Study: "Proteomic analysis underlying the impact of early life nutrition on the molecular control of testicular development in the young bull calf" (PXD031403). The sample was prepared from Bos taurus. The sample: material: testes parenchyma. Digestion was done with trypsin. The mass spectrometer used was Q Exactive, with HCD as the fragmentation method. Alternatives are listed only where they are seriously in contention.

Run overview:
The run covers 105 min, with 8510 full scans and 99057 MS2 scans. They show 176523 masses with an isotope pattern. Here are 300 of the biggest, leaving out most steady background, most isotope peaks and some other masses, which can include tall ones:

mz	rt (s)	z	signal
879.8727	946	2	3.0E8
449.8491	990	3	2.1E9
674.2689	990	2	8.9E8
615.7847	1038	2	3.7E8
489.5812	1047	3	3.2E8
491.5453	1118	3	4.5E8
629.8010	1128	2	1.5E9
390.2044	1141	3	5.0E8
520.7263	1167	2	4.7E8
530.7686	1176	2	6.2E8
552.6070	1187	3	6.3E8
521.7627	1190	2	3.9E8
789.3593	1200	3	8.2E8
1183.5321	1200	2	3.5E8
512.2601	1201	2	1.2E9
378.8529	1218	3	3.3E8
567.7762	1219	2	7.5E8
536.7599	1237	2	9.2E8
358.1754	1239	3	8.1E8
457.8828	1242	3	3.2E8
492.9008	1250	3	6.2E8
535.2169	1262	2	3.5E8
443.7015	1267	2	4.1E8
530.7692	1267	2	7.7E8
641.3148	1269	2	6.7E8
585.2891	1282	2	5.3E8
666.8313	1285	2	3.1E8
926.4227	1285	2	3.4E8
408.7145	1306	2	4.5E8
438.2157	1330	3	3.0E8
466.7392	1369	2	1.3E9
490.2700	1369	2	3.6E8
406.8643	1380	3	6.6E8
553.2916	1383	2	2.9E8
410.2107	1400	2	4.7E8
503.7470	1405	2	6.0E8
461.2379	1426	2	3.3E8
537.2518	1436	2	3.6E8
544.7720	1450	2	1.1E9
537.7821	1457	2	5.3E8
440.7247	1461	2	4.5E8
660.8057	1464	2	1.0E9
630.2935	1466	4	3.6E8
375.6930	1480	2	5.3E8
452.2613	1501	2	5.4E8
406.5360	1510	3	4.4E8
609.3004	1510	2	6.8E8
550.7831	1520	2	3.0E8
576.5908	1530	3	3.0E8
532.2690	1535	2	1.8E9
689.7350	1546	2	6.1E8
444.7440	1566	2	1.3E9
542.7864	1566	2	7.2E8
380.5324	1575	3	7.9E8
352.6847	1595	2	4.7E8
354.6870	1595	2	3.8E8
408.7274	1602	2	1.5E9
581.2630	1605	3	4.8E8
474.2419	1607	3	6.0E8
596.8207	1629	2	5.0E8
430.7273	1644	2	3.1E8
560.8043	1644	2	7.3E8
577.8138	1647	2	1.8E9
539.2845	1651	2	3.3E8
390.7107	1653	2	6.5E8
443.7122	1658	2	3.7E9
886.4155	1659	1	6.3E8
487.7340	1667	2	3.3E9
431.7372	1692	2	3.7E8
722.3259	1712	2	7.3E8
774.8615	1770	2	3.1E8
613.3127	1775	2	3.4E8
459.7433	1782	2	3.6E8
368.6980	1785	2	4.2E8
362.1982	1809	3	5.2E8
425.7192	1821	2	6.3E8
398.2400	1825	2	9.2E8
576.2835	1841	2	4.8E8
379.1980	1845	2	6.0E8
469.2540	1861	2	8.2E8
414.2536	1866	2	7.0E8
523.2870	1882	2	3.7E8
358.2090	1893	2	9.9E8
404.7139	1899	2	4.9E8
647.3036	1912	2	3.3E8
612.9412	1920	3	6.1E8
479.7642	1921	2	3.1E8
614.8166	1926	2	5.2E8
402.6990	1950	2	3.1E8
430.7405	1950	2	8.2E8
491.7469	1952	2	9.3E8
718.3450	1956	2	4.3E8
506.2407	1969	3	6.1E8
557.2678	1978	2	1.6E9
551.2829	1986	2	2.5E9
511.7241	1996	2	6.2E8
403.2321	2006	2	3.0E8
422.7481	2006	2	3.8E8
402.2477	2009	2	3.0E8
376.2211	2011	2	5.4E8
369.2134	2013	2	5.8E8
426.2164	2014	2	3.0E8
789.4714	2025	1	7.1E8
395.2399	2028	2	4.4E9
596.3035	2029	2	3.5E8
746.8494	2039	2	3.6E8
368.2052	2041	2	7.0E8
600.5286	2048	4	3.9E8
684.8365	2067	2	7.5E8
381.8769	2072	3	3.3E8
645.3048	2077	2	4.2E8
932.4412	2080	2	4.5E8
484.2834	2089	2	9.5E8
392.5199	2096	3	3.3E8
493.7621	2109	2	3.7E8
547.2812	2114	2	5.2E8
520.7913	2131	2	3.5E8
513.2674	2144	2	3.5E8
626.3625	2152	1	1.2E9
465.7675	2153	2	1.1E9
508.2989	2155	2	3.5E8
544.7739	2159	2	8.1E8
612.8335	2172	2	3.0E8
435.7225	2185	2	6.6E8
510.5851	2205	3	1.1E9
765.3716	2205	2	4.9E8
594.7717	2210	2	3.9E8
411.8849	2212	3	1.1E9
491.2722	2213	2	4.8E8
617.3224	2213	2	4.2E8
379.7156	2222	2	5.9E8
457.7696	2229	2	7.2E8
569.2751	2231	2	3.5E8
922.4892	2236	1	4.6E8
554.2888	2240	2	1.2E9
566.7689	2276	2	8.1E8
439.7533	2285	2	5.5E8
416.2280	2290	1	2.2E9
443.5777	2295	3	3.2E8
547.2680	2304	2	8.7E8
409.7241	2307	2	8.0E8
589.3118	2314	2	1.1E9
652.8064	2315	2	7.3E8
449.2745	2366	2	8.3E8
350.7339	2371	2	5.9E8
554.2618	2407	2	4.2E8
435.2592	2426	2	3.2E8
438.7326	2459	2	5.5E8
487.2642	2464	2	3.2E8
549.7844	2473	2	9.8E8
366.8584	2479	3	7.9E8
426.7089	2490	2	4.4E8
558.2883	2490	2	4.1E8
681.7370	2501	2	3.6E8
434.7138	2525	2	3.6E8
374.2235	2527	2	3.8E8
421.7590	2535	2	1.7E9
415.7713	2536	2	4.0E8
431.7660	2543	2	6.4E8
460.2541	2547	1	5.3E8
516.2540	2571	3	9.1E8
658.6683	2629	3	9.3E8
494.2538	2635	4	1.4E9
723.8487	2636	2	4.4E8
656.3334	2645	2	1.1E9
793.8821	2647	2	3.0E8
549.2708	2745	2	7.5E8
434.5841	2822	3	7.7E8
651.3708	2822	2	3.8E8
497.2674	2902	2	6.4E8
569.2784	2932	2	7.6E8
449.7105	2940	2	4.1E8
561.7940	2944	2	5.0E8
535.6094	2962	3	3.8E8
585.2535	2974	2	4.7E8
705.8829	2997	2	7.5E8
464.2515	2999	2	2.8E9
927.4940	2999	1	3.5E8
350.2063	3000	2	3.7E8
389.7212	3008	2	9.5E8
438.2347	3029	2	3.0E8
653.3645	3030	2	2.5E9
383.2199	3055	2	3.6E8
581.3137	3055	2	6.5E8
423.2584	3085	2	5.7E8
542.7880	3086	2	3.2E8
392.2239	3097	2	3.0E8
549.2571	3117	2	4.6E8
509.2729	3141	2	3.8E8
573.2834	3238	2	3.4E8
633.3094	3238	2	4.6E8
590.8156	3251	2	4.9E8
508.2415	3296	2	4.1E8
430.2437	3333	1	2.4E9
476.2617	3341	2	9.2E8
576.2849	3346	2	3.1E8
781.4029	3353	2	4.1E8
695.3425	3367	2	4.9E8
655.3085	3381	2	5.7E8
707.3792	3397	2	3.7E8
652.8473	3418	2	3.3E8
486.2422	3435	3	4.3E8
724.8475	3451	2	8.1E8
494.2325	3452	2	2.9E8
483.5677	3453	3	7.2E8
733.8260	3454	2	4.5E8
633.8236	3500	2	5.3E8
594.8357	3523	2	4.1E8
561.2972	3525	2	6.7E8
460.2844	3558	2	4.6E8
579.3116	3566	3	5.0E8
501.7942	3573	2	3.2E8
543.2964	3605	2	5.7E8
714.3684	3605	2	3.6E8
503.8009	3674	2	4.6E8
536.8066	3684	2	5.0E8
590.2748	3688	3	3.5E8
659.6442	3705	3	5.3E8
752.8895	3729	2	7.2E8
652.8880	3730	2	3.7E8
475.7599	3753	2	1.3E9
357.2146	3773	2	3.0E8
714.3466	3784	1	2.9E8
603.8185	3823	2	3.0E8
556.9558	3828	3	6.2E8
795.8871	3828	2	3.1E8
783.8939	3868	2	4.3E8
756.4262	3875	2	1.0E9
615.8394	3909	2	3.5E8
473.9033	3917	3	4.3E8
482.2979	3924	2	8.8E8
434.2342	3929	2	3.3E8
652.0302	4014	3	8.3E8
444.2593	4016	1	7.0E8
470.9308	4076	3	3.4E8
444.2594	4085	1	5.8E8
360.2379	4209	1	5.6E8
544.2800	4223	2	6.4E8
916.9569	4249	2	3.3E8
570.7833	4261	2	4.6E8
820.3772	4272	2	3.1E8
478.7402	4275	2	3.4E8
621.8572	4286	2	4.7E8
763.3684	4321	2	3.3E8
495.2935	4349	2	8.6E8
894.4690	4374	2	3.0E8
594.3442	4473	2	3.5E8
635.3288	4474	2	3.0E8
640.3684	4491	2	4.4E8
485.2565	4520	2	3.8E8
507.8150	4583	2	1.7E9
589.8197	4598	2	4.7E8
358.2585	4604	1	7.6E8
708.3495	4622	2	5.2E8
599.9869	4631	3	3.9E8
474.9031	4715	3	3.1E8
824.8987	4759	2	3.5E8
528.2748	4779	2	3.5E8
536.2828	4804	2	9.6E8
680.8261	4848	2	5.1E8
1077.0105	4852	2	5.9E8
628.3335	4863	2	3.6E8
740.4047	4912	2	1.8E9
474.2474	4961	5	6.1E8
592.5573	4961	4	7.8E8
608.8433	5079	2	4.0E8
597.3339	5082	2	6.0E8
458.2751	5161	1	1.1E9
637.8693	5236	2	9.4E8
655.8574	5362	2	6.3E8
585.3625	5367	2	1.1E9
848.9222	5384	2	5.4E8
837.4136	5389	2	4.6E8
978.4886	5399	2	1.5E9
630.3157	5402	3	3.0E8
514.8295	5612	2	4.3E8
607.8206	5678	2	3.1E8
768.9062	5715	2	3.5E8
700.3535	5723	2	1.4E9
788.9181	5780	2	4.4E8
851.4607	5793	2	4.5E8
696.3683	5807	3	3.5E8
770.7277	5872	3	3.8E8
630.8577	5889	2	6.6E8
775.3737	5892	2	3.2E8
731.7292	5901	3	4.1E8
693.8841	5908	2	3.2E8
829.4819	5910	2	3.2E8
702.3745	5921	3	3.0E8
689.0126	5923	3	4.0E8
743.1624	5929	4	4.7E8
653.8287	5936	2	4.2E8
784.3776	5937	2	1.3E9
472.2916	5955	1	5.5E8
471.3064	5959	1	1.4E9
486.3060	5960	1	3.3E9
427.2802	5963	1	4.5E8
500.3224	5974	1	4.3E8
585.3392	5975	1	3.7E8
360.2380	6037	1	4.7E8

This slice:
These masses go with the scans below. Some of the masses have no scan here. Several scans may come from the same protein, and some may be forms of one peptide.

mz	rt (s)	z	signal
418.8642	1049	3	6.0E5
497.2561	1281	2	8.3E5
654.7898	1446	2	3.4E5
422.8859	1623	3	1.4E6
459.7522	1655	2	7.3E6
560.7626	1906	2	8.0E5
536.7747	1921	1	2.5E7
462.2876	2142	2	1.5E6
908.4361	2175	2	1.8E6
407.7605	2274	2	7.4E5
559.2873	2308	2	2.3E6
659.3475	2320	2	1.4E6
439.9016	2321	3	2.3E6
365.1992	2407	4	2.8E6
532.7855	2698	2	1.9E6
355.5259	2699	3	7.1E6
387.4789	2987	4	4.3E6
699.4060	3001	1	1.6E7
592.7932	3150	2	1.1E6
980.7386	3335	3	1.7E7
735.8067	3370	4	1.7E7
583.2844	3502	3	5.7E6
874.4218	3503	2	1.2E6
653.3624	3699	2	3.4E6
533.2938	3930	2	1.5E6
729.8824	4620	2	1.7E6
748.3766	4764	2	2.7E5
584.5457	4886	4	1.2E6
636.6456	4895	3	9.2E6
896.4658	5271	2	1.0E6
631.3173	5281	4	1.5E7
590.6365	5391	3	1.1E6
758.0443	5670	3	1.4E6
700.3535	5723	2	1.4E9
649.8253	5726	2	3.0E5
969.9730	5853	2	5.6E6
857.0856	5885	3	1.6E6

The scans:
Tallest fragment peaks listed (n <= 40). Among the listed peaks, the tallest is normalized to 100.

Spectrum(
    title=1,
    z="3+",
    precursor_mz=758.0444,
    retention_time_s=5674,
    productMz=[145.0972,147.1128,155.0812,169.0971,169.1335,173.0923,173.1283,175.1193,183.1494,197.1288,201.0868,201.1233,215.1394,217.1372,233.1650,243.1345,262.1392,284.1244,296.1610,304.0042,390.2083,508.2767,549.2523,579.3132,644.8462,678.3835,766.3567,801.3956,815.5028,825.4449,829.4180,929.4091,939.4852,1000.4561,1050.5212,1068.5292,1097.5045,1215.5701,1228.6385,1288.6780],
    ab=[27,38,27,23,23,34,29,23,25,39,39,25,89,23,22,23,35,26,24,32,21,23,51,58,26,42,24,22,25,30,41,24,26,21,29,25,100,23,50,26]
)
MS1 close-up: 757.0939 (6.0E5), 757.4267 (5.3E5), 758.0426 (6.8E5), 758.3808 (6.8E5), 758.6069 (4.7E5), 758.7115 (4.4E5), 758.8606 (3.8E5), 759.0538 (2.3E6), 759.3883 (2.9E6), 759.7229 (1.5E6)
Assignments: y1+ +K (147.11); y2+ +D (262.14); y4+ +FV (508.28); y5+ +A (579.31); y6+ +V (678.38); y7+ +F (825.44); y8+ +N (939.49); y9+ +E (1068.53); y10+ +M[+15.9949] (1215.57); y17++ (1050.52); b2+ +AT (173.09); b2-H2O+ (155.08); b3-H2O+ (284.12); a2+ (145.10)
Leading candidate: ATEEQLK[+57.0215]TVM[+15.9949]ENFVAFVDK [0.65]

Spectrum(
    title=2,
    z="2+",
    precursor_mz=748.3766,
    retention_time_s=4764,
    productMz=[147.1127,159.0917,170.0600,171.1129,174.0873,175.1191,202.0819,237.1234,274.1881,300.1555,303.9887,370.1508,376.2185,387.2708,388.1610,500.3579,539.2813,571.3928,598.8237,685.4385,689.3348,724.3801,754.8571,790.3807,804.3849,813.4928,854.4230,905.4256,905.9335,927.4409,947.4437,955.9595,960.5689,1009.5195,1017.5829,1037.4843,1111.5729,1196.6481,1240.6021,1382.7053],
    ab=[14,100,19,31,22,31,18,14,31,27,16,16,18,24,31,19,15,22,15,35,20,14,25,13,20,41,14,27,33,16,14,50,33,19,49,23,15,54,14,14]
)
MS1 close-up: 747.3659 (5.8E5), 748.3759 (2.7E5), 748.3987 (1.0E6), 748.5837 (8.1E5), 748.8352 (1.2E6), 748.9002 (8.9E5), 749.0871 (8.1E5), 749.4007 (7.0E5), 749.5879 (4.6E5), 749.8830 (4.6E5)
Assignments: y1+ +K (147.11); y8+ (1009.52)
Leading candidate: MNQLTEELYNLK [0.60]

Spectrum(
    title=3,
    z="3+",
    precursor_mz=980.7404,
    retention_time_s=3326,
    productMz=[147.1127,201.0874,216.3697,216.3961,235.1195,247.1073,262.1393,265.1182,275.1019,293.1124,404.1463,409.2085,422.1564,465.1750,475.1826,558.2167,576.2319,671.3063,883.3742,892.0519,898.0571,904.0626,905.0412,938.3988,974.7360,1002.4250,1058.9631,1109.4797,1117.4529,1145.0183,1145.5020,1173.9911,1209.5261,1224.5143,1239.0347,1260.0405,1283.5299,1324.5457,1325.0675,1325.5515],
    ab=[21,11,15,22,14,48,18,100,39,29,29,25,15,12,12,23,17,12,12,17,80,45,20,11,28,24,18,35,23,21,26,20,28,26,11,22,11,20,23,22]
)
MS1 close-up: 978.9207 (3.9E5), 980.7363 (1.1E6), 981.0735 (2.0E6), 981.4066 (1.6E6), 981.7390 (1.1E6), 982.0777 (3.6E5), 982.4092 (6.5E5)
Assignments: y1+ +K (147.11); y2+ +D (262.14); y3+ +F (409.21); y18++ (1117.45); y22++ (1324.55); y22+++ (883.37); b2+ +YE (293.11); y8-NH3+ (1002.43); y10-H2O+ (1209.53); b2-H2O+ (275.10); a2+ (265.12); precursor-H2O+++ (974.74)
Leading candidate: YEATLEEC[+57.0215]C[+57.0215]AKDDQHAC[+57.0215]YSTVFDK [0.60]

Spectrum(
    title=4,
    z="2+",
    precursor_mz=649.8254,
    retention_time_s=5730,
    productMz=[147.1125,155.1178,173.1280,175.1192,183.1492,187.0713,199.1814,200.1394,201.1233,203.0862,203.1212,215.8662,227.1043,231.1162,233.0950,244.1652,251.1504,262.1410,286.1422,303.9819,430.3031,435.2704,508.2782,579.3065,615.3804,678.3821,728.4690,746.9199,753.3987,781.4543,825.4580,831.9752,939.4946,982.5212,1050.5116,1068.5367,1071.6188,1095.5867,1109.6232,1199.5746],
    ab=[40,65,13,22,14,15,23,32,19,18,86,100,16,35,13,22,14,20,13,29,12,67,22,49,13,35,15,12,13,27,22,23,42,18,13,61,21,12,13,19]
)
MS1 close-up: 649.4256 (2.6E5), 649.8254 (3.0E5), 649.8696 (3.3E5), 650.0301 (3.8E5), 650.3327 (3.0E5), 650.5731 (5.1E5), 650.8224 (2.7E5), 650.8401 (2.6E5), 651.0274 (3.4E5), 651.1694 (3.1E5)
Assignments: y1+ +K (147.11); y2+ +D (262.14); y4+ +FV (508.28); y5+ +A (579.31); y6+ +V (678.38); y7+ +F (825.46); y8+ +N (939.49); y9+ +E (1068.54); y10+ +M (1199.57); b2+ +VM (231.12); y9-H2O+ (1050.51); a2+ (203.12)
Leading candidate: VMENFVAFVDK [0.99]

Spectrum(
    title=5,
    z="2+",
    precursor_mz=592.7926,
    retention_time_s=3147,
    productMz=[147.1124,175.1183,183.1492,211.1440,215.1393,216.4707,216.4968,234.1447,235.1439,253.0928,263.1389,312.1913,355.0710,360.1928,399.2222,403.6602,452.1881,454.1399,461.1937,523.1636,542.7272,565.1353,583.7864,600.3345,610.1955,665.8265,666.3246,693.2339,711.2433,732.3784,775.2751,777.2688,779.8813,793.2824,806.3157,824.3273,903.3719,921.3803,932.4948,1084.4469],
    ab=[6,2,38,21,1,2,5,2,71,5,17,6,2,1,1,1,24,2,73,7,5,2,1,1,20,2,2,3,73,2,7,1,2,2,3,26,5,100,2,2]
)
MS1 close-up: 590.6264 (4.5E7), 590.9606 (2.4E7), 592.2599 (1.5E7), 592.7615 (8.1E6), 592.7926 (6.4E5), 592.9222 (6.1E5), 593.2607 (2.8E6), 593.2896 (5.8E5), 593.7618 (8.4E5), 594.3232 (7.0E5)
Assignments: y1+ +K (147.11); y2+ +S (234.14); y8+ (932.49); b2+ +DH (253.09); precursor-H2O++ (583.79)
Leading candidate: DHLDDILESK [0.90]

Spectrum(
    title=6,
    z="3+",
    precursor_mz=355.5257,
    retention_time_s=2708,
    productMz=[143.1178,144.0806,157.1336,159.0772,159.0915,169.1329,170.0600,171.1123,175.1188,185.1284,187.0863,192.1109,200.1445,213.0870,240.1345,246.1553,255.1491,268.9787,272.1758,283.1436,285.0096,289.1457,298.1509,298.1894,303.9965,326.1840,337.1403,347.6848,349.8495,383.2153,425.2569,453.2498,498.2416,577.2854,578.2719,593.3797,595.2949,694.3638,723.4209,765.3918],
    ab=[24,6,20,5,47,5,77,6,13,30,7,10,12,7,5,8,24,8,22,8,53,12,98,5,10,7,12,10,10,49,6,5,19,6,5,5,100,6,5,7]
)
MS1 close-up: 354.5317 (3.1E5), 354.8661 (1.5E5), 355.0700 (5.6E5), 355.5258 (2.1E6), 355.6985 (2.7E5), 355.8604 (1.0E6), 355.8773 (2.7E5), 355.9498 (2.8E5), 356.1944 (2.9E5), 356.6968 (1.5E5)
Assignments: y1+ +R (175.12); y2+ +A (246.16); y3+ +H (383.22); y3++ (192.11); y4+ +D (498.24); y5+ +P (595.29); y5++ (298.15); y6+ +V (694.36); y6++ (347.68); y5-H2O+ (577.29); y5-NH3+ (578.27); y5-H2O++ (289.15); a2+ (272.18); precursor-NH3+++ (349.85); AV-CO internal (143.12); LA-CO internal (157.13); AV internal (171.11); LA internal (185.13); PD internal (213.09); imm. W (159.09)
Leading candidate: WLAVPDHAR [0.99]

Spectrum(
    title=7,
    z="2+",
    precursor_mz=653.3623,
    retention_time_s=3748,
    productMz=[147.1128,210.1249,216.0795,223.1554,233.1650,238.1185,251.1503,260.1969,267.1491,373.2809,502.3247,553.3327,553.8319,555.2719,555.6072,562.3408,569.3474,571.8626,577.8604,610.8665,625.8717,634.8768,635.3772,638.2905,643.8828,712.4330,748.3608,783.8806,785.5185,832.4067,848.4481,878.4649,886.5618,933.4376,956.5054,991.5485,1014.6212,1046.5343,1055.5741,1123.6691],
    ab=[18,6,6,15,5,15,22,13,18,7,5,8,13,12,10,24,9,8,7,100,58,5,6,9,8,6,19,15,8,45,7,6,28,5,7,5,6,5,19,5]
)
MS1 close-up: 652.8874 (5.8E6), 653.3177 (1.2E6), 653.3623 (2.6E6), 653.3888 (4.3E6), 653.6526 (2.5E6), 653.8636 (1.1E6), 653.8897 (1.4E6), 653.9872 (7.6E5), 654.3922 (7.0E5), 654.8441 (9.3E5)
Assignments: y1+ +K (147.11); y2+ +I (260.20); y3+ +L (373.28); y6+ +PQN (712.43); y8+ +DE (956.51); y9+ +V (1055.57); b2+ +HL (251.15); b8+ (933.44); b9+ +L (1046.53); a2+ (223.16)
Leading candidate: HLVDEPQNLIK [0.99]

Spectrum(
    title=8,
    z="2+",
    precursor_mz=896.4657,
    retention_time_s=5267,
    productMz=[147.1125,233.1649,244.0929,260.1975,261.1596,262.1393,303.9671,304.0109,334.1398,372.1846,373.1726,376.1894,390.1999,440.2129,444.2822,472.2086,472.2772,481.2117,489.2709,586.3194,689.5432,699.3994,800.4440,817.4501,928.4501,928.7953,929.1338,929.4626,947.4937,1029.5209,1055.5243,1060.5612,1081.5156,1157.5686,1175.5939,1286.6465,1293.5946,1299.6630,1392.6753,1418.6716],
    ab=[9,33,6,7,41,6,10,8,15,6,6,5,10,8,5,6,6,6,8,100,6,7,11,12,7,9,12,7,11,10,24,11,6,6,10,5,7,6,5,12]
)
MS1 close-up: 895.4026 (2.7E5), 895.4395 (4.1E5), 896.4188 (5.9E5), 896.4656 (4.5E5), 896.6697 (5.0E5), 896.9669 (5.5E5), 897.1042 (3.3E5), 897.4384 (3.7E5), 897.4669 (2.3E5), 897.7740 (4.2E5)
Assignments: y1+ +K (147.11); y2+ +D (262.14); y3+ +Q (390.20); y5+ +PV (586.32); y6+ +L (699.40); y7+ +T (800.44); y8+ +M[+15.9949] (947.49); y9+ +L (1060.56); y10+ +D (1175.59); y12+ +DQ (1418.67); b2+ +LF (261.16); b4+ +LD (489.27); y3-H2O+ (372.18); y3-NH3+ (373.17); y8-H2O+ (929.46); y10-H2O+ (1157.57); b9-CH4SO+ (1029.52); b11-NH3+ (1286.65); a2+ (233.16); DQ internal (244.09); PVQD internal (440.21)
Leading candidate: LFLDQDLM[+15.9949]TLPVQDK [0.99]

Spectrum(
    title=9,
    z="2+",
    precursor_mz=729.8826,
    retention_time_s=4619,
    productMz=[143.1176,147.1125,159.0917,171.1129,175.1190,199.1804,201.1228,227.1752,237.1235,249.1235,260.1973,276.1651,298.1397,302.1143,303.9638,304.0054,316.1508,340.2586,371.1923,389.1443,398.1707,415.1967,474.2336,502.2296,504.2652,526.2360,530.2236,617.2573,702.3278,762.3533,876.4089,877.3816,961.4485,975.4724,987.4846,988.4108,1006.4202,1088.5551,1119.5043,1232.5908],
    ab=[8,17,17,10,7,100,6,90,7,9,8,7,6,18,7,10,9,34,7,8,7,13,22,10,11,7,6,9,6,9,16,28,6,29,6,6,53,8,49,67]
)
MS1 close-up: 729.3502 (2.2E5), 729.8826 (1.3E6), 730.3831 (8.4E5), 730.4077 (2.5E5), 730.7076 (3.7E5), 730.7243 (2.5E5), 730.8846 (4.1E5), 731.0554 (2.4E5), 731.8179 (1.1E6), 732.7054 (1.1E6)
Assignments: y1+ +K (147.11); y2+ +L (260.20); y4+ +ED (504.27); y6+ +EE (762.35); y7+ +D (877.38); y8+ +E (1006.42); y9+ +L (1119.50); y10+ +L (1232.59); b2+ +LI (227.18); b3+ +L (340.26); y8-H2O+ (988.41); a2+ (199.18)
Leading candidate: LILLEDEEEDLK [0.99]

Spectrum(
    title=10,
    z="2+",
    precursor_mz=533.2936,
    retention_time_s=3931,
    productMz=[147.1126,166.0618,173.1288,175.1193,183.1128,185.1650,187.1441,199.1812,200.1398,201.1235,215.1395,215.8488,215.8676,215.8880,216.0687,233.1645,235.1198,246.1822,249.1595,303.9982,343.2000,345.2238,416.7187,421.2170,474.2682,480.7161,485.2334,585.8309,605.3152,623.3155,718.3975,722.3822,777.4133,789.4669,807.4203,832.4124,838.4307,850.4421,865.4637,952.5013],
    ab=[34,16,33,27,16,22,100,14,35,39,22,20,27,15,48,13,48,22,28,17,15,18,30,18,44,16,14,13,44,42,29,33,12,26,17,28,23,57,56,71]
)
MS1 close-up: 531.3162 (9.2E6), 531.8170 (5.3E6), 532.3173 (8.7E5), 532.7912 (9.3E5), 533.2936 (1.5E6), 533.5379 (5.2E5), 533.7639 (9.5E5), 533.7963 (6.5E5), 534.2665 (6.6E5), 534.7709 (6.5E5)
Assignments: y1+ +K (147.11); y2+ +V (246.18); y5+ +TEE (605.32); y6+ +L (718.40); y7+ +F (865.46); y8+ +S (952.50); b2+ +IS (201.12); b2-H2O+ (183.11); a2+ (173.13)
Leading candidate: ISFLTEEVK [0.99]

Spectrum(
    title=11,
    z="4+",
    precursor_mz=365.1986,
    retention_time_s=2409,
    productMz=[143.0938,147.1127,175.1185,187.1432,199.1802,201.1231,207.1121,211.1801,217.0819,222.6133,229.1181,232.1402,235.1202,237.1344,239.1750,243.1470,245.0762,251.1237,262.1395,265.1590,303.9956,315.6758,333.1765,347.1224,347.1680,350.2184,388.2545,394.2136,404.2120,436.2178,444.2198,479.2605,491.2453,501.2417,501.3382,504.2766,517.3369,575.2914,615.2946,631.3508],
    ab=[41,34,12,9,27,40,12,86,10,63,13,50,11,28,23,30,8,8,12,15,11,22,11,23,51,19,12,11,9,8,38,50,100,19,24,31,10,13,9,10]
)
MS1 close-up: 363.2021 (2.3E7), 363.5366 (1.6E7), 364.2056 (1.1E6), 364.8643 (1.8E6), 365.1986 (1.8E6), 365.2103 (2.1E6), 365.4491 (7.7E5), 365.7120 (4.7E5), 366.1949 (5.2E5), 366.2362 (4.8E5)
Assignments: y1+ +K (147.11); y7++ (394.21); a2+ (199.18)
Leading candidate: LLDELSPHTAPHK [0.60]
Another precursor seems to contribute: VHIEIGPDGR, 3+, precursor 364.86. Ions: y1+ (175.12); y2+ (232.14); b2+ (237.13); y3+ (347.17); b3+ (350.22); y4+ (444.22); b4+ (479.26); y5+ (501.24)

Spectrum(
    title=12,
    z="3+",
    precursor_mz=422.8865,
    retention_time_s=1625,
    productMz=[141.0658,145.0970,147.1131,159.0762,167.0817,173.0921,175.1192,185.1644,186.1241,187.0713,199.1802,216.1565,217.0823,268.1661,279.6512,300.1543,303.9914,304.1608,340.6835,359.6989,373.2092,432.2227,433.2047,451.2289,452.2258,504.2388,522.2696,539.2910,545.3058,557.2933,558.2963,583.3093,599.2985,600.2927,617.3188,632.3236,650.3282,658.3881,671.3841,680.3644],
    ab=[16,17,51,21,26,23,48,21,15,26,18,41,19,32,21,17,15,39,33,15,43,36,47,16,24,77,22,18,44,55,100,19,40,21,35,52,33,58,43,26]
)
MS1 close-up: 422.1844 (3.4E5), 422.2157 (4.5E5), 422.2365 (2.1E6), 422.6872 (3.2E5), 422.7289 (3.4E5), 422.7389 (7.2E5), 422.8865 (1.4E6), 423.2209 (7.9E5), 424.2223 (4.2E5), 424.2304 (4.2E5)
Assignments: y1+ +R (175.12); y2+ +E (304.16); y3+ +E (433.20); y4+ +A (504.24); y5+ +L (617.32); b4+ (451.23); b5+ +A (522.27); b6+ +Q (650.33); y5-NH3+ (600.29); b6-H2O+ (632.32); b7-H2O++ (373.21)
Leading candidate: ALHEAQLAEER [0.99]

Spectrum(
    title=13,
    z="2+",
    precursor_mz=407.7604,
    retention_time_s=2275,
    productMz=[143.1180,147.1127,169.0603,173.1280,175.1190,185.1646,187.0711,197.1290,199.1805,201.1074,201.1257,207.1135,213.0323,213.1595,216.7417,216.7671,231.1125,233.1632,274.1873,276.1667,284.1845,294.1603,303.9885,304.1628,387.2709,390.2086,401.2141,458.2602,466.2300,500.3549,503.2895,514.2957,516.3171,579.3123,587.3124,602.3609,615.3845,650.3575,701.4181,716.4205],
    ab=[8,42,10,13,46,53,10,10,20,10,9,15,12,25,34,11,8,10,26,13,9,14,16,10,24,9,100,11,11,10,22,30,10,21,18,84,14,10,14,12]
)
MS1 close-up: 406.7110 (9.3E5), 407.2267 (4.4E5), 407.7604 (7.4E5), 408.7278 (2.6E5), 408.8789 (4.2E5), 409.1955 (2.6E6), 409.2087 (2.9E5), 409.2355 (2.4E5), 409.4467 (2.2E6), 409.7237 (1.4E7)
Assignments: y1+ +R (175.12); y3+ +QS (390.21); y4+ +L (503.29); y5+ +V (602.36); b2+ +LV (213.16); a2+ (185.16)
Leading candidate: LVVLQSR [0.90]

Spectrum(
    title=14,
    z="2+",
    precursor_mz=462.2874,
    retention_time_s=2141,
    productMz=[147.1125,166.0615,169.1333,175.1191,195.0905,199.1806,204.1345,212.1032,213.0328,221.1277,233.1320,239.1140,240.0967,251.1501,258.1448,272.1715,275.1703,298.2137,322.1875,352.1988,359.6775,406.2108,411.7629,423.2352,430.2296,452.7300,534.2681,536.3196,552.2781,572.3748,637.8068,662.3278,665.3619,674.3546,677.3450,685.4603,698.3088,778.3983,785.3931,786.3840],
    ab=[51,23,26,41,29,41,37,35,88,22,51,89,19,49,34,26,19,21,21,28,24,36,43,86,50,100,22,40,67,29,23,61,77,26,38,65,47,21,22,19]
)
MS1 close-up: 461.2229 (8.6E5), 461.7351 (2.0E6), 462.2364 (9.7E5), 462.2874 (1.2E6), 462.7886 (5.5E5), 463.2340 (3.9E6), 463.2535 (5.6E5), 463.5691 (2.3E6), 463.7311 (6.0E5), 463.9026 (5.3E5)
Assignments: y1+ +K (147.11); y2+ +Q (275.17); y5+ +ALI (572.37); y6+ +L (685.46); y7++ +H (411.76); b2+ +TH (239.11); b3+ +L (352.20); b4+ +A (423.24); b5+ +L (536.32); y2-NH3+ (258.14); LAL internal (298.21); HLA internal (322.19)
Leading candidate: THLALIQK [0.99]

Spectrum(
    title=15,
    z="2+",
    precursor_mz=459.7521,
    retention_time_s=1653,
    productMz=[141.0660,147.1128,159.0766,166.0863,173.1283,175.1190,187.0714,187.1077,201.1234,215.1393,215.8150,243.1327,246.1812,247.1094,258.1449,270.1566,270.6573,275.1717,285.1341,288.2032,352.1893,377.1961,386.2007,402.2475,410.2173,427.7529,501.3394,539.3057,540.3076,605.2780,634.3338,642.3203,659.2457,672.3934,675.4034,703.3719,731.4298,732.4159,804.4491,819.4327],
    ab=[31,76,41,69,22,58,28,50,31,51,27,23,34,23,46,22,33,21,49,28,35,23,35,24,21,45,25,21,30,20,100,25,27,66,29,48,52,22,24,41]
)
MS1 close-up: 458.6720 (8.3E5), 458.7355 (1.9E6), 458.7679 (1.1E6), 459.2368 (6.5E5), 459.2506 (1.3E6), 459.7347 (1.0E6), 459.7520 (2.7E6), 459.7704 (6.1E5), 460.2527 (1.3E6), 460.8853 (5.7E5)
Assignments: y1+ +K (147.11); y2+ +V (246.18); y6+ (672.39); y7+ +M[+15.9949] (819.43); y7++ (410.22); b2+ +VM[+15.9949] (247.11); precursor-CH4SO++ (427.75)
Leading candidate: VM[+15.9949]ESPIVK [0.95]

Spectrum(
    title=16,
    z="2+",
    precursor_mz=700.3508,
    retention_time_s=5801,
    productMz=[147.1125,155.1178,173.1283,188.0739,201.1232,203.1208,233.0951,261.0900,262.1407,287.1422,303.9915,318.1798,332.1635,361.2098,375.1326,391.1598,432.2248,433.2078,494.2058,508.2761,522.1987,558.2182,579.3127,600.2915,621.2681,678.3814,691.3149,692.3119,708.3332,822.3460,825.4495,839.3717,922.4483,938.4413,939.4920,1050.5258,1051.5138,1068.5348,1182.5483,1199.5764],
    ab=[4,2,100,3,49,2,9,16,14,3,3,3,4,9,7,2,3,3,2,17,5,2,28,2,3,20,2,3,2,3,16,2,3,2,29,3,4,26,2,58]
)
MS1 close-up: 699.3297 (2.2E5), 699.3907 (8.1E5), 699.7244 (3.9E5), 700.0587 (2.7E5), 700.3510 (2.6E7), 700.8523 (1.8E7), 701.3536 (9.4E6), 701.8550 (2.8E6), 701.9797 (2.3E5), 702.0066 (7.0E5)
Relative to scan 4, this peptide measures about 101.05 Da heavier. Recurring here: that scan's y2+, y4+, y5+, y6+, y7+, y8+, y9+ and y10+. Moved by the same mass: scan 4's b2+ to 332.16 (b3+ here).
Assignments: y1+ +K (147.11); y2+ +D (262.14); y3+ +V (361.21); y4+ +F (508.28); y5+ +A (579.31); y6+ +V (678.38); y7+ +F (825.45); y8+ +N (939.49); y9+ +E (1068.53); y10+ +M (1199.58); y10++ (600.29); b2+ +TV (201.12); b3+ +M (332.16); y9-H2O+ (1050.53); y9-NH3+ (1051.51); y10-NH3+ (1182.55); b5-NH3+ (558.22); a2+ (173.13); ME-CO internal (233.10); ME internal (261.09); FVA internal (318.18); MEN internal (375.13); ENF internal (391.16); NFVA internal (432.22); AFVD internal (433.21); MENF internal (522.20)
Leading candidate: TVMENFVAFVDK [0.99]

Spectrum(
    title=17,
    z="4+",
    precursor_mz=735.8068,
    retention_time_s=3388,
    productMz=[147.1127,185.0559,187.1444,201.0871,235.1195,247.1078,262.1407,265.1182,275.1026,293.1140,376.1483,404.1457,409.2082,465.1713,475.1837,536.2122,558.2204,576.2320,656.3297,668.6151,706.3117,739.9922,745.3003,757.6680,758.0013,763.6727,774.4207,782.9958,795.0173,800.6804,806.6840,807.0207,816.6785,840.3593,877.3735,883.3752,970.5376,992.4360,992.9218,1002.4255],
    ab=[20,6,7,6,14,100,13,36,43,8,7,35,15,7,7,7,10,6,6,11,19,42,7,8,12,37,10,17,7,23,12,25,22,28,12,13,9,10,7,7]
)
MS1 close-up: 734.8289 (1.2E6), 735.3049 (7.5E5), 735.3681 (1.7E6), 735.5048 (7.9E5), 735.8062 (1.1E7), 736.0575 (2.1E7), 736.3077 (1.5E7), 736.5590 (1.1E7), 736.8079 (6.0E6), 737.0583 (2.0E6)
Assignments: y1+ +K (147.11); y2+ +D (262.14); y3+ +F (409.21); y18+++ (745.30); y22+++ (883.38); b2+ +YE (293.11); y8-NH3+ (1002.43); b2-H2O+ (275.10); a2+ (265.12)
Leading candidate: YEATLEEC[+57.0215]C[+57.0215]AKDDQHAC[+57.0215]YSTVFDK [0.60]

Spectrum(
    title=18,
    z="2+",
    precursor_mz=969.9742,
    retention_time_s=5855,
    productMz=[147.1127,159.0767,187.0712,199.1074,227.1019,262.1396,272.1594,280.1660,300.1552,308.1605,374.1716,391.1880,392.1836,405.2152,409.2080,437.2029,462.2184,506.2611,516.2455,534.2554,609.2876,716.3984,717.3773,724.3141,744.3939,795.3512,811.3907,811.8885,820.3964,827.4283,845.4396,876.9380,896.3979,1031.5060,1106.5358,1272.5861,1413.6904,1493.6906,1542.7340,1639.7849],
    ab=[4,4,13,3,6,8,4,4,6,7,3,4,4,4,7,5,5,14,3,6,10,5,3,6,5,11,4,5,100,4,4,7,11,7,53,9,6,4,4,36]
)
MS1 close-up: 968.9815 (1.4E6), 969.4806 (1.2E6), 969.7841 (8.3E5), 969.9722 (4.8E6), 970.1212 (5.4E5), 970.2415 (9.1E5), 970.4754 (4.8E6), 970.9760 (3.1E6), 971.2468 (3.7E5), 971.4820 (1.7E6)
Assignments: y1+ +K (147.11); y2+ +D (262.14); y4+ +AE (462.22); y5+ +F (609.29); y6+ +D (724.31); y7+ +A (795.35); y8+ +T (896.40); y10+ +PL (1106.54); y13+ +N[-17.0265]LP (1413.69); y14+ +E (1542.73); y15+ +P (1639.78); y15++ (820.40); y16++ +I (876.94); b2+ +DA (187.07); b3+ +I (300.16); y15-H2O++ (811.39); y15-NH3++ (811.89); a2+ (159.08); a3+ (272.16); PE-CO internal (199.11); PE internal (227.10); N[-17.0265]LP internal (308.16); N[-17.0265]LPP internal (405.22); IPEN[-17.0265] internal (437.20); PEN[-17.0265]LP internal (534.26)
Leading candidate: DAIPEN[-17.0265]LPPLTADFAEDK [0.70]

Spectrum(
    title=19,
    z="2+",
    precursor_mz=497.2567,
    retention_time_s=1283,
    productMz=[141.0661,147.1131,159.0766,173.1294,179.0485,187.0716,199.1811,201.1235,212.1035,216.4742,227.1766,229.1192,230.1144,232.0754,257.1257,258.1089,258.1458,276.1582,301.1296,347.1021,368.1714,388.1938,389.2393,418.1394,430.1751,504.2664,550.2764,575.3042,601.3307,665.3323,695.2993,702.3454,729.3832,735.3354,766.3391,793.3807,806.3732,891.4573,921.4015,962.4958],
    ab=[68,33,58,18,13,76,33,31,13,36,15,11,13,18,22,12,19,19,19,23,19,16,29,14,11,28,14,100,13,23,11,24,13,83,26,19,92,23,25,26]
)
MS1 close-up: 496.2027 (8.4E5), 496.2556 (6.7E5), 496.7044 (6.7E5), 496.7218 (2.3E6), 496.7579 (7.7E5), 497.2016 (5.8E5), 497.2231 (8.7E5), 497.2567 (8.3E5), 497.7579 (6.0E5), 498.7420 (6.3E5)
Assignments: y5+ (665.33); y6+ +Q (793.38); b2+ +VT (201.12); y5-CH4SO+ (601.33); y6-H2O++ (388.19); a2+ (173.13)
Leading candidate: VTQTELM[+15.9949]R [0.90]

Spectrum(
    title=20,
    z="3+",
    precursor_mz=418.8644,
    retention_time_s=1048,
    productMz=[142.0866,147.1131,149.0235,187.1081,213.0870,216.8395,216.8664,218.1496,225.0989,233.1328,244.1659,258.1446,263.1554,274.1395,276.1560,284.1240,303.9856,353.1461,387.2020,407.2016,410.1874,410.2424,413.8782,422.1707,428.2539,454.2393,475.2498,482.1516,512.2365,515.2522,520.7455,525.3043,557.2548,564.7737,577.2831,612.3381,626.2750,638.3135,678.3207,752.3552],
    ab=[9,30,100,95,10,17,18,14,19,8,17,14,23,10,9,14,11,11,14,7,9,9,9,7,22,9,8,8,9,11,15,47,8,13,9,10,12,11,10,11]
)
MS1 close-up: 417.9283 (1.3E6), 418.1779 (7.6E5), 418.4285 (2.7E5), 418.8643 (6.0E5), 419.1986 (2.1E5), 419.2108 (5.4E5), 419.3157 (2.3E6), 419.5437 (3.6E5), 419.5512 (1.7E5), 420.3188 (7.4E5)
Assignments: y1+ +K (147.11); y2+ +A (218.15); y4+ +QE (475.25); y5+ +Y (638.31); y6+ +N (752.36); y8++ +C[+57.0215]K (520.75); y8-NH3++ (512.24); a2+ (187.11)
Leading candidate: DVC[+57.0215]KNYQEAK [0.99]

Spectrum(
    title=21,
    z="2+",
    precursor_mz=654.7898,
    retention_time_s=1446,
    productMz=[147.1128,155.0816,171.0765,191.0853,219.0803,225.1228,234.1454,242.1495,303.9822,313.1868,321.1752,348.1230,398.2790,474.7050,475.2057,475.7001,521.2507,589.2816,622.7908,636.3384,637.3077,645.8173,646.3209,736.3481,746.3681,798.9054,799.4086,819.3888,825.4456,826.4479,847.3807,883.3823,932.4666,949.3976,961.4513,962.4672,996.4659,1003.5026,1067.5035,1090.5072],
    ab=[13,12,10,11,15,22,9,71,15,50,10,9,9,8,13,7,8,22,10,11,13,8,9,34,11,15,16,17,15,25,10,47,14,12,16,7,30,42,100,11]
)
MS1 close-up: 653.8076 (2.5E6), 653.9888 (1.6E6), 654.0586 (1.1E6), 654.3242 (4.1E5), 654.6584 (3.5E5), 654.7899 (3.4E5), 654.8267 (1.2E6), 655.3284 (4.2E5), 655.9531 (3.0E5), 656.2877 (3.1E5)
Assignments: y6+ (746.37); y8+ +SQ (961.45); y9+ +E (1090.51); b2+ +M[+15.9949]A (219.08); b3+ +E (348.12); b2-CH4SO+ (155.08); a2+ (191.09); precursor-CH4SO++ (622.79)
Leading candidate: M[+15.9949]AESQEAELER [0.90]
Another precursor seems to contribute: IQAIM[+15.9949]SQAESSK, 2+, precursor 654.83. Ions: y1+ (147.11); y2+ (234.15); b2+ (242.15); b3+ (313.19); y3+ (321.18); y7+ (736.35); y8+ (883.38); y9+ (996.47); y10+ (1067.50)

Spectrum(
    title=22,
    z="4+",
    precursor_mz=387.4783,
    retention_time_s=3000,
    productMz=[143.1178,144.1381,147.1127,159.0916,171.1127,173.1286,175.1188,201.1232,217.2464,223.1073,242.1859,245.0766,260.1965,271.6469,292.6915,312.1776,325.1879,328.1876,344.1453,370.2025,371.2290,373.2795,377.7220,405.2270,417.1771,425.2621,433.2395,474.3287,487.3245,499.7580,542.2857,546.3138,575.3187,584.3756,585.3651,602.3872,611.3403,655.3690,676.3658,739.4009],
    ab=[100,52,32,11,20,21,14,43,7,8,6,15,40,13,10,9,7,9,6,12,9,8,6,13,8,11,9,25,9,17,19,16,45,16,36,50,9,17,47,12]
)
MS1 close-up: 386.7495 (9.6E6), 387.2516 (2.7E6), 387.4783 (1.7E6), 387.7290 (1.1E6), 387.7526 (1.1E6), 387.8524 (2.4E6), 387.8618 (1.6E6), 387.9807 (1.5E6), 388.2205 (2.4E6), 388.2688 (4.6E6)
Against scan 7, the neutral mass is about 241.17 Da heavier. Shared peaks include scan 7's y1+, y2+ and y3+.
Assignments: y1+ +K (147.11); y2+ +I (260.20); y3+ +L (373.28); y4+ +N (487.32); b2+ +LK (242.19)
Leading candidate: LKHLVDEPQNLIK [0.85]

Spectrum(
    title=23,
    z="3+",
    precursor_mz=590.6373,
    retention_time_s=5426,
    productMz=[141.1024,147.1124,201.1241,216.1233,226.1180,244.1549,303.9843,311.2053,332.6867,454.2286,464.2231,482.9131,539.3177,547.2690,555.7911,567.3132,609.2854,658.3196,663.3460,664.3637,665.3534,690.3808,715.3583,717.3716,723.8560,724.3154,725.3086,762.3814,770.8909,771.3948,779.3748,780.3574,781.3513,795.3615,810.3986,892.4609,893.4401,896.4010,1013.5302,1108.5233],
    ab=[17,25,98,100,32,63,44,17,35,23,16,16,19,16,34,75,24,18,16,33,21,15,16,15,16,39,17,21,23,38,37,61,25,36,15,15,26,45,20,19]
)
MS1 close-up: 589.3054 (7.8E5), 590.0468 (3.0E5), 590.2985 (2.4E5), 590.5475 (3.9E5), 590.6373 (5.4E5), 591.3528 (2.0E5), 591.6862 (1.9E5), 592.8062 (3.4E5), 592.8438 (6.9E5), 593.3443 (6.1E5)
Assignments: y1+ +K (147.11); y5+ (609.29); y6+ +D (724.32); y7+ +A (795.36); y8+ +T (896.40); b4+ (454.23); b5+ +L (567.31); b6+ +P (664.36); a5+ (539.32)
Leading candidate: IPENLPPLTADFAEDK [0.99]

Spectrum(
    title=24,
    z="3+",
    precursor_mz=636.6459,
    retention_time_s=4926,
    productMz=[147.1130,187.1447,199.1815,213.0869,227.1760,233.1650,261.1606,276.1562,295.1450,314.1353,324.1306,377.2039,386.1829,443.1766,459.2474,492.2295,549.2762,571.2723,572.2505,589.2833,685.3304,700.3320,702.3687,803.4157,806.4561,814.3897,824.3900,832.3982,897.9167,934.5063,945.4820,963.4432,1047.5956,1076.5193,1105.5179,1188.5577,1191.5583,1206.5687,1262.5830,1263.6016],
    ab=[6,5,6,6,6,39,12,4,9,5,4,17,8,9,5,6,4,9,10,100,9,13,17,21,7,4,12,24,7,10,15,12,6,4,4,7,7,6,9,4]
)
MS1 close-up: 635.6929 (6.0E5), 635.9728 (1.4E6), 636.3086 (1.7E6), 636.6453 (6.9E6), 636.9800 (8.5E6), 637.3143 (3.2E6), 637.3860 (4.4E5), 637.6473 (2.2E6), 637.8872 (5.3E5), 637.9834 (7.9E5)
Assignments: y1+ +K (147.11); y2+ +E (276.16); y3+ +T (377.20); y4+ +D (492.23); y5+ +P (589.28); y5++ (295.15); y6+ +L (702.37); y7+ +T (803.42); y8+ +C[+57.0215] (963.44); y9+ +I (1076.52); y10+ +D (1191.56); y11+ +A (1262.58); y12++ +H (700.33); y14++ +TF (824.39); y15++ +F (897.92); b2+ +LF (261.16); b7+ (832.40); b8+ +I (945.48); b9+ +C[+57.0215] (1105.52); b10+ +T (1206.57); y5-H2O+ (571.27); y5-NH3+ (572.25); b7-H2O+ (814.39); b10-H2O+ (1188.56); a2+ (233.17); PD internal (213.09); PDT internal (314.14); HAD internal (324.13); TFH internal (386.18); PDTE internal (443.18)
Leading candidate: LFTFHADIC[+57.0215]TLPDTEK [0.99]

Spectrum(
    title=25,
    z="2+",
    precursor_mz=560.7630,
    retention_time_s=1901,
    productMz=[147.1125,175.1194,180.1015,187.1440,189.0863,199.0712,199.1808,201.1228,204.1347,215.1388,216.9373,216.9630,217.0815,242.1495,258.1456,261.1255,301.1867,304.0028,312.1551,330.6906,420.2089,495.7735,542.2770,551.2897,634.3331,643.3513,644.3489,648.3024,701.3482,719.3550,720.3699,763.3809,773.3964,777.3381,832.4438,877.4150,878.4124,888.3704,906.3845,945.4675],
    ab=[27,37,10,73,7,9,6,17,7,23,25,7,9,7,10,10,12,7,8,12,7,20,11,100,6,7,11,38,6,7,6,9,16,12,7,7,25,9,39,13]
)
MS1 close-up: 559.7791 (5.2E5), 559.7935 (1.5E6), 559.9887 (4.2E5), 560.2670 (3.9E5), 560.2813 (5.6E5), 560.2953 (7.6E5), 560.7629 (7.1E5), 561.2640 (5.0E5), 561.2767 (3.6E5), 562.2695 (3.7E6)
Assignments: y1+ +K (147.11); y4+ +SAD (420.21); y6+ +PM (648.30); y7+ +E (777.34); y8+ +E (906.38); b2+ +TL (215.14); y8-H2O+ (888.37); a2+ (187.14)
Leading candidate: TLEEPMSADK [0.99]

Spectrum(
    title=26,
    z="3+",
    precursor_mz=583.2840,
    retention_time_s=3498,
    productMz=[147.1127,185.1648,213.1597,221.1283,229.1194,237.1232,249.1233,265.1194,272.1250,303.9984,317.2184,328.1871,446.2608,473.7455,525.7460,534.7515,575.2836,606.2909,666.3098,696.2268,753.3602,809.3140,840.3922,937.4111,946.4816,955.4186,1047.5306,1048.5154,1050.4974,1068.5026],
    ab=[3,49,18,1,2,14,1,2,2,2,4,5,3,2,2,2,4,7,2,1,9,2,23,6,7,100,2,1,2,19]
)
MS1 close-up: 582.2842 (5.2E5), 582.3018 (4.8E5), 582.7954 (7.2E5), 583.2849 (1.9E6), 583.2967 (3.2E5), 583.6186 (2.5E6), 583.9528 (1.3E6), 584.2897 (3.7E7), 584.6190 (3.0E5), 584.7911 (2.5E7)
Assignments: y1+ +K (147.11); y8+ (946.48); y8++ (473.75); y9+ +T (1047.53); b2+ +TY (265.12); a2+ (237.12)
Leading candidate: TYSTTFTPMYHAVTK [0.90]

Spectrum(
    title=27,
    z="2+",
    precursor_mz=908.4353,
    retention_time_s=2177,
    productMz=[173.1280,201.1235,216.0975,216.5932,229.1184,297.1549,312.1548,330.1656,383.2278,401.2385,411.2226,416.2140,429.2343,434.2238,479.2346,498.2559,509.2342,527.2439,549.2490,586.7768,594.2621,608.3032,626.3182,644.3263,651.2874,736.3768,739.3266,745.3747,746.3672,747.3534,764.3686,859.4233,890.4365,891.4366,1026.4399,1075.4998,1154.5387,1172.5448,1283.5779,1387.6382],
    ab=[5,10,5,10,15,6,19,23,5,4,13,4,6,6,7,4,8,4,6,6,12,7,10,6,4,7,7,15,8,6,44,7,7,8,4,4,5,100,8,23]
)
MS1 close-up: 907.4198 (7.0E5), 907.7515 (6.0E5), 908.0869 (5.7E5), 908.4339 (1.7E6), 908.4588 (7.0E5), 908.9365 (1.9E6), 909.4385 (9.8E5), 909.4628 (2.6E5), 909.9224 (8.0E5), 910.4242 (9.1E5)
Assignments: y4+ (434.22); y5+ +D (549.25); y7+ +PV (745.37); y8+ +N (859.42); y10+ +SE (1075.50); y11+ +P (1172.54); y11++ (586.78); y13+ +SQ (1387.64); b2+ +VE (229.12); b3+ +T (330.17); b4+ +V (429.23); b6+ +SQ (644.33); y4-H2O+ (416.21); y11-H2O+ (1154.54); y12-NH3+ (1283.58); b3-H2O+ (312.15); b4-H2O+ (411.22); b5-H2O+ (498.26); b6-H2O+ (626.32); a2+ (201.12); a4+ (401.24); SQ internal (216.10)
Leading candidate: VETVSQPSENPVDATDK [0.99]

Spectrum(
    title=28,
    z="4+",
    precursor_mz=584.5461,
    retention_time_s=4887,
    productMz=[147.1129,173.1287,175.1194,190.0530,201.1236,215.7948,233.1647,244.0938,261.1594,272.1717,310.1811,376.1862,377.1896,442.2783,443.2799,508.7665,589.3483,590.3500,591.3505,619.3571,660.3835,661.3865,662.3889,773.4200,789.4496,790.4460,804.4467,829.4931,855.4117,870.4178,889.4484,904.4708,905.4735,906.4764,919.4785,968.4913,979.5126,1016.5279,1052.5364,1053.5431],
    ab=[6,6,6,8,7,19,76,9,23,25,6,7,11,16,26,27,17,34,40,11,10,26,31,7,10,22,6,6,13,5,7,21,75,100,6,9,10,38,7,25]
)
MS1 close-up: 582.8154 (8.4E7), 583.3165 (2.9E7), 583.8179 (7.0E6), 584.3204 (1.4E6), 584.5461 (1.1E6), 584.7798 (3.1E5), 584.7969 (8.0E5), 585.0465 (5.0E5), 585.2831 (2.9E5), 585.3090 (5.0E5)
Assignments: y1+ +K (147.11); y6+ (804.45); y7+ +D (919.48); y8+ +P (1016.53); y8++ (508.77); b2+ +LF (261.16); a2+ (233.16)
Leading candidate: LFTFHADIC[+57.0215]TLPDTEK[+58.0055]QIK [0.35]

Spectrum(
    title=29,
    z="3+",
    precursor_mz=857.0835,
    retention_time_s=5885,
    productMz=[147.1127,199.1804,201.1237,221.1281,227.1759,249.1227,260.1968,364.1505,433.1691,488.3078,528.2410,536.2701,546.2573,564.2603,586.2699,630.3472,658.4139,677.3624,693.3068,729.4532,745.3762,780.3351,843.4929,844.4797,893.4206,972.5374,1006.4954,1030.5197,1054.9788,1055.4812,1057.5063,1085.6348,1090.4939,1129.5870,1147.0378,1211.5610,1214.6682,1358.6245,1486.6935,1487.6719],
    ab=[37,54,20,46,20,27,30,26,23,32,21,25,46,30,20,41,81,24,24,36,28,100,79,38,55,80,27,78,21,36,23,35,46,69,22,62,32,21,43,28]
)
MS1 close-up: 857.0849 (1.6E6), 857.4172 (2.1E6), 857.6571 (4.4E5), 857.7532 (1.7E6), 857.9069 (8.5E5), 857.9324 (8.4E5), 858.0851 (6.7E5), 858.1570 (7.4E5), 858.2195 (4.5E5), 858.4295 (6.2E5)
Assignments: y1+ +K (147.11); y2+ +L (260.20); y4+ +EV (488.31); y6+ +GI (658.41); y7+ +A (729.45); y8+ +N (843.49); y9+ +E (972.54); y11+ +EL (1214.67); b2+ +TF (249.12); b3+ +D (364.15); b4-H2O+ (433.17); b5-H2O+ (546.26); a2+ (221.13); II-CO internal (199.18); SI internal (201.12); II internal (227.18)
Leading candidate: TFDSIISSNC[+57.0215]TEELENAGIEVLK [0.99]
Another precursor seems to contribute: EEDLVVWVDPLDGTK, 2+, precursor 857.93. Ions: b5+ (586.27); y6+ (630.35); y7+ (745.38); y9+ (1030.52); y10+ (1129.59)

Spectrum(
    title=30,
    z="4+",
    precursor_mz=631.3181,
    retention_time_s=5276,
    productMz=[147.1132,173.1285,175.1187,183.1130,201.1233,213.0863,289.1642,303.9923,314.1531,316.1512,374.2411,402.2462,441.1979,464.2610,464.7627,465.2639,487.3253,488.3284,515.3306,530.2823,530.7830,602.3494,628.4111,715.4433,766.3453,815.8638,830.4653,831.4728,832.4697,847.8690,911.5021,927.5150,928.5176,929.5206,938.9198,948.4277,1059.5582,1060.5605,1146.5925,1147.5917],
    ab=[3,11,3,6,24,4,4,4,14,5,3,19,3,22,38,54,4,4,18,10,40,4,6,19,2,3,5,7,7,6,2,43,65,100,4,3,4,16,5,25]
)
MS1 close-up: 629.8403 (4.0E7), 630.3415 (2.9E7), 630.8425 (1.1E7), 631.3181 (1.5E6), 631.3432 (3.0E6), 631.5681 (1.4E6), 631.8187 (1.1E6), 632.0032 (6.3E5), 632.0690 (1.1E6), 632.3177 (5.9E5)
Assignments: y1+ +R (175.12); y2+ +N (289.16); y3+ +L (402.25); y4+ +I (515.33); y5+ +L (628.41); y6+ +S (715.44); b14++ (847.87); b16-H2O++ (938.92)
Leading candidate: TKPESERMPC[+57.0215]AEDYLSLILNR [0.90]

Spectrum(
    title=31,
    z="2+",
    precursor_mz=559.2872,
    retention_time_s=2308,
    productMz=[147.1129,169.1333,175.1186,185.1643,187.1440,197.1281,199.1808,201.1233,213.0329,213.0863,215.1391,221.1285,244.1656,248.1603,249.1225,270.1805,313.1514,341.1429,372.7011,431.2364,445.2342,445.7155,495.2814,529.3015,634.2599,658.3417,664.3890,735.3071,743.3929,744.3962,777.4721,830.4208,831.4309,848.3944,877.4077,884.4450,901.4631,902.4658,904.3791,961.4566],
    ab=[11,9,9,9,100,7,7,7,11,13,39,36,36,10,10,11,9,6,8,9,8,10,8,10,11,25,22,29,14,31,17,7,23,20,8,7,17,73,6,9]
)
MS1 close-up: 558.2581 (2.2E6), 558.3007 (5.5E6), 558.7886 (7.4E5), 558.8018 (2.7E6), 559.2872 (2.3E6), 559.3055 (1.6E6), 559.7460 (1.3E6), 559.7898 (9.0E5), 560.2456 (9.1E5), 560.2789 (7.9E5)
Assignments: y1+ +R (175.12); y5+ (634.26); y6+ +T (735.31); y7+ +L (848.39); b3+ +GVI (270.18)
Leading candidate: GVILTSDC[+57.0215]PR [0.90]

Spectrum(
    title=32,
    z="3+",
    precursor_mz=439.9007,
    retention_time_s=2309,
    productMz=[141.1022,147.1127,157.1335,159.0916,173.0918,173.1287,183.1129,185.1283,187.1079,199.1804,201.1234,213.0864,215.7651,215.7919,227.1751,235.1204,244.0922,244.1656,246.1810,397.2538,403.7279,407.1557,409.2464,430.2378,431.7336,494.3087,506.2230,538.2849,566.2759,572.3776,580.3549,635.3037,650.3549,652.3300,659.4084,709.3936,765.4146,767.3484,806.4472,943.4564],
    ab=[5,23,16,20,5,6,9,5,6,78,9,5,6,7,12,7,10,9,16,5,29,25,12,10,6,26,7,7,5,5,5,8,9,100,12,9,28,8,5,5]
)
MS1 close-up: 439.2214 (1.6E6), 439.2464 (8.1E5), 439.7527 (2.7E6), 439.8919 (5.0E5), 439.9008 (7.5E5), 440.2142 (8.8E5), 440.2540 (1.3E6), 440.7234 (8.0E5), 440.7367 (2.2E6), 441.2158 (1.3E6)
Assignments: y1+ +K (147.11); y2+ +P (244.17); y5+ +SLK (572.38); y6+ +S (659.41)
Leading candidate: EEATDLSSLKPK [0.90]
Another precursor seems to contribute: LINEYVK, 2+, precursor 439.75. Ions: b2+ (227.18); y2+ (246.18); y3+ (409.25); y4+ (538.28); y5+ (652.33); y6+ (765.41)

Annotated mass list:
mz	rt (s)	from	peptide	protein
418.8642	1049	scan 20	DVC[+57.0215]KNYQEAK	ALB
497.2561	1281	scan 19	VTQTELM[+15.9949]R	AKAP9
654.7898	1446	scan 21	M[+15.9949]AESQEAELER	AKAP9
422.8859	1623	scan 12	ALHEAQLAEER	AKAP9
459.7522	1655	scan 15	VM[+15.9949]ESPIVK	SCAF11
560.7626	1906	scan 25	TLEEPMSADK	SCAF11
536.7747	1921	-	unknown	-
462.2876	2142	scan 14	THLALIQK	SCAF11
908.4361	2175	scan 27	VETVSQPSENPVDATDK	SCAF11
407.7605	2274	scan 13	LVVLQSR	AKAP9
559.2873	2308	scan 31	GVILTSDC[+57.0215]PR	DCI
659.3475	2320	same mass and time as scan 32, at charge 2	EEATDLSSLKPK	PRXL2A
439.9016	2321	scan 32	EEATDLSSLKPK	PRXL2A
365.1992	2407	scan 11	LLDELSPHTAPHK (uncertain)	FECH, if the peptide is right
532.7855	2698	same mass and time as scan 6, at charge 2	WLAVPDHAR	DCI
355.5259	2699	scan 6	WLAVPDHAR	DCI
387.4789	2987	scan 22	LKHLVDEPQNLIK	ALB
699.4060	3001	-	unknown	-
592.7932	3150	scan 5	DHLDDILESK	AKAP9
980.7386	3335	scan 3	YEATLEEC[+57.0215]C[+57.0215]AKDDQHAC[+57.0215]YSTVFDK (uncertain)	a variant or close relative of ALB, if the peptide is right
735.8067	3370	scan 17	YEATLEEC[+57.0215]C[+57.0215]AKDDQHAC[+57.0215]YSTVFDK (uncertain)	a variant or close relative of ALB, if the peptide is right
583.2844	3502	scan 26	TYSTTFTPMYHAVTK	GSR
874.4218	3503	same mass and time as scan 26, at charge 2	TYSTTFTPMYHAVTK	GSR
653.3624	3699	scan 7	HLVDEPQNLIK	ALB
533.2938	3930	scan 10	ISFLTEEVK	AKAP9
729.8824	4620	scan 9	LILLEDEEEDLK	ADAMTS7
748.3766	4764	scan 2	MNQLTEELYNLK (uncertain)	AKAP9, if the peptide is right
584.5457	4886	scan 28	LFTFHADIC[+57.0215]TLPDTEK[+58.0055]QIK (only a guess)	ALB, if the peptide is right
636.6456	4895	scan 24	LFTFHADIC[+57.0215]TLPDTEK	ALB
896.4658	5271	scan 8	LFLDQDLM[+15.9949]TLPVQDK	FECH
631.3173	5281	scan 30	TKPESERMPC[+57.0215]AEDYLSLILNR	a variant or close relative of ALB
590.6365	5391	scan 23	IPENLPPLTADFAEDK	ALB
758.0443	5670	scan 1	ATEEQLK[+57.0215]TVM[+15.9949]ENFVAFVDK (uncertain)	ALB, if the peptide is right
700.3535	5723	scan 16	TVMENFVAFVDK	ALB
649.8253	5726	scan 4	VMENFVAFVDK	ALB
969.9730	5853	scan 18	DAIPEN[-17.0265]LPPLTADFAEDK (uncertain)	ALB, if the peptide is right
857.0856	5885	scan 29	TFDSIISSNC[+57.0215]TEELENAGIEVLK	GSR

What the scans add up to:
- Scans 4, 7, 16, 20, 22, 23, 24 and 30: 8 peptides of Albumin (ALB, P02769) or of its close relatives. Scans 1, 3, 17, 18 and 28 may belong here too.
- Scans 5, 10, 12, 13, 19 and 21: 6 peptides of A-kinase anchoring protein 9 (AKAP9, A0A3Q1MK49). These scans cover residues 767-777, 1127-1135, 1420-1426, 1683-1692, 2015-2022 and 3426-3436 of its 4049 residues. Scan 2 may belong here too.
- Scans 6 and 31: 2 peptides of Enoyl-CoA delta isomerase 1, mitochondrial (DCI, Q2NL38). These scans cover residues 94-103 and 244-252 of its 303 residues.
- Scans 14, 15, 25 and 27: 4 peptides of SR-related CTD associated factor 11 (SCAF11, F1N2H2). These scans cover residues 580-587, 695-702, 762-778 and 1441-1450 of its 1453 residues.
- Scans 26 and 29: 2 peptides of Glutathione reductase (GSR, E1BKZ1). These scans cover residues 266-288 and 439-453 of its 519 residues.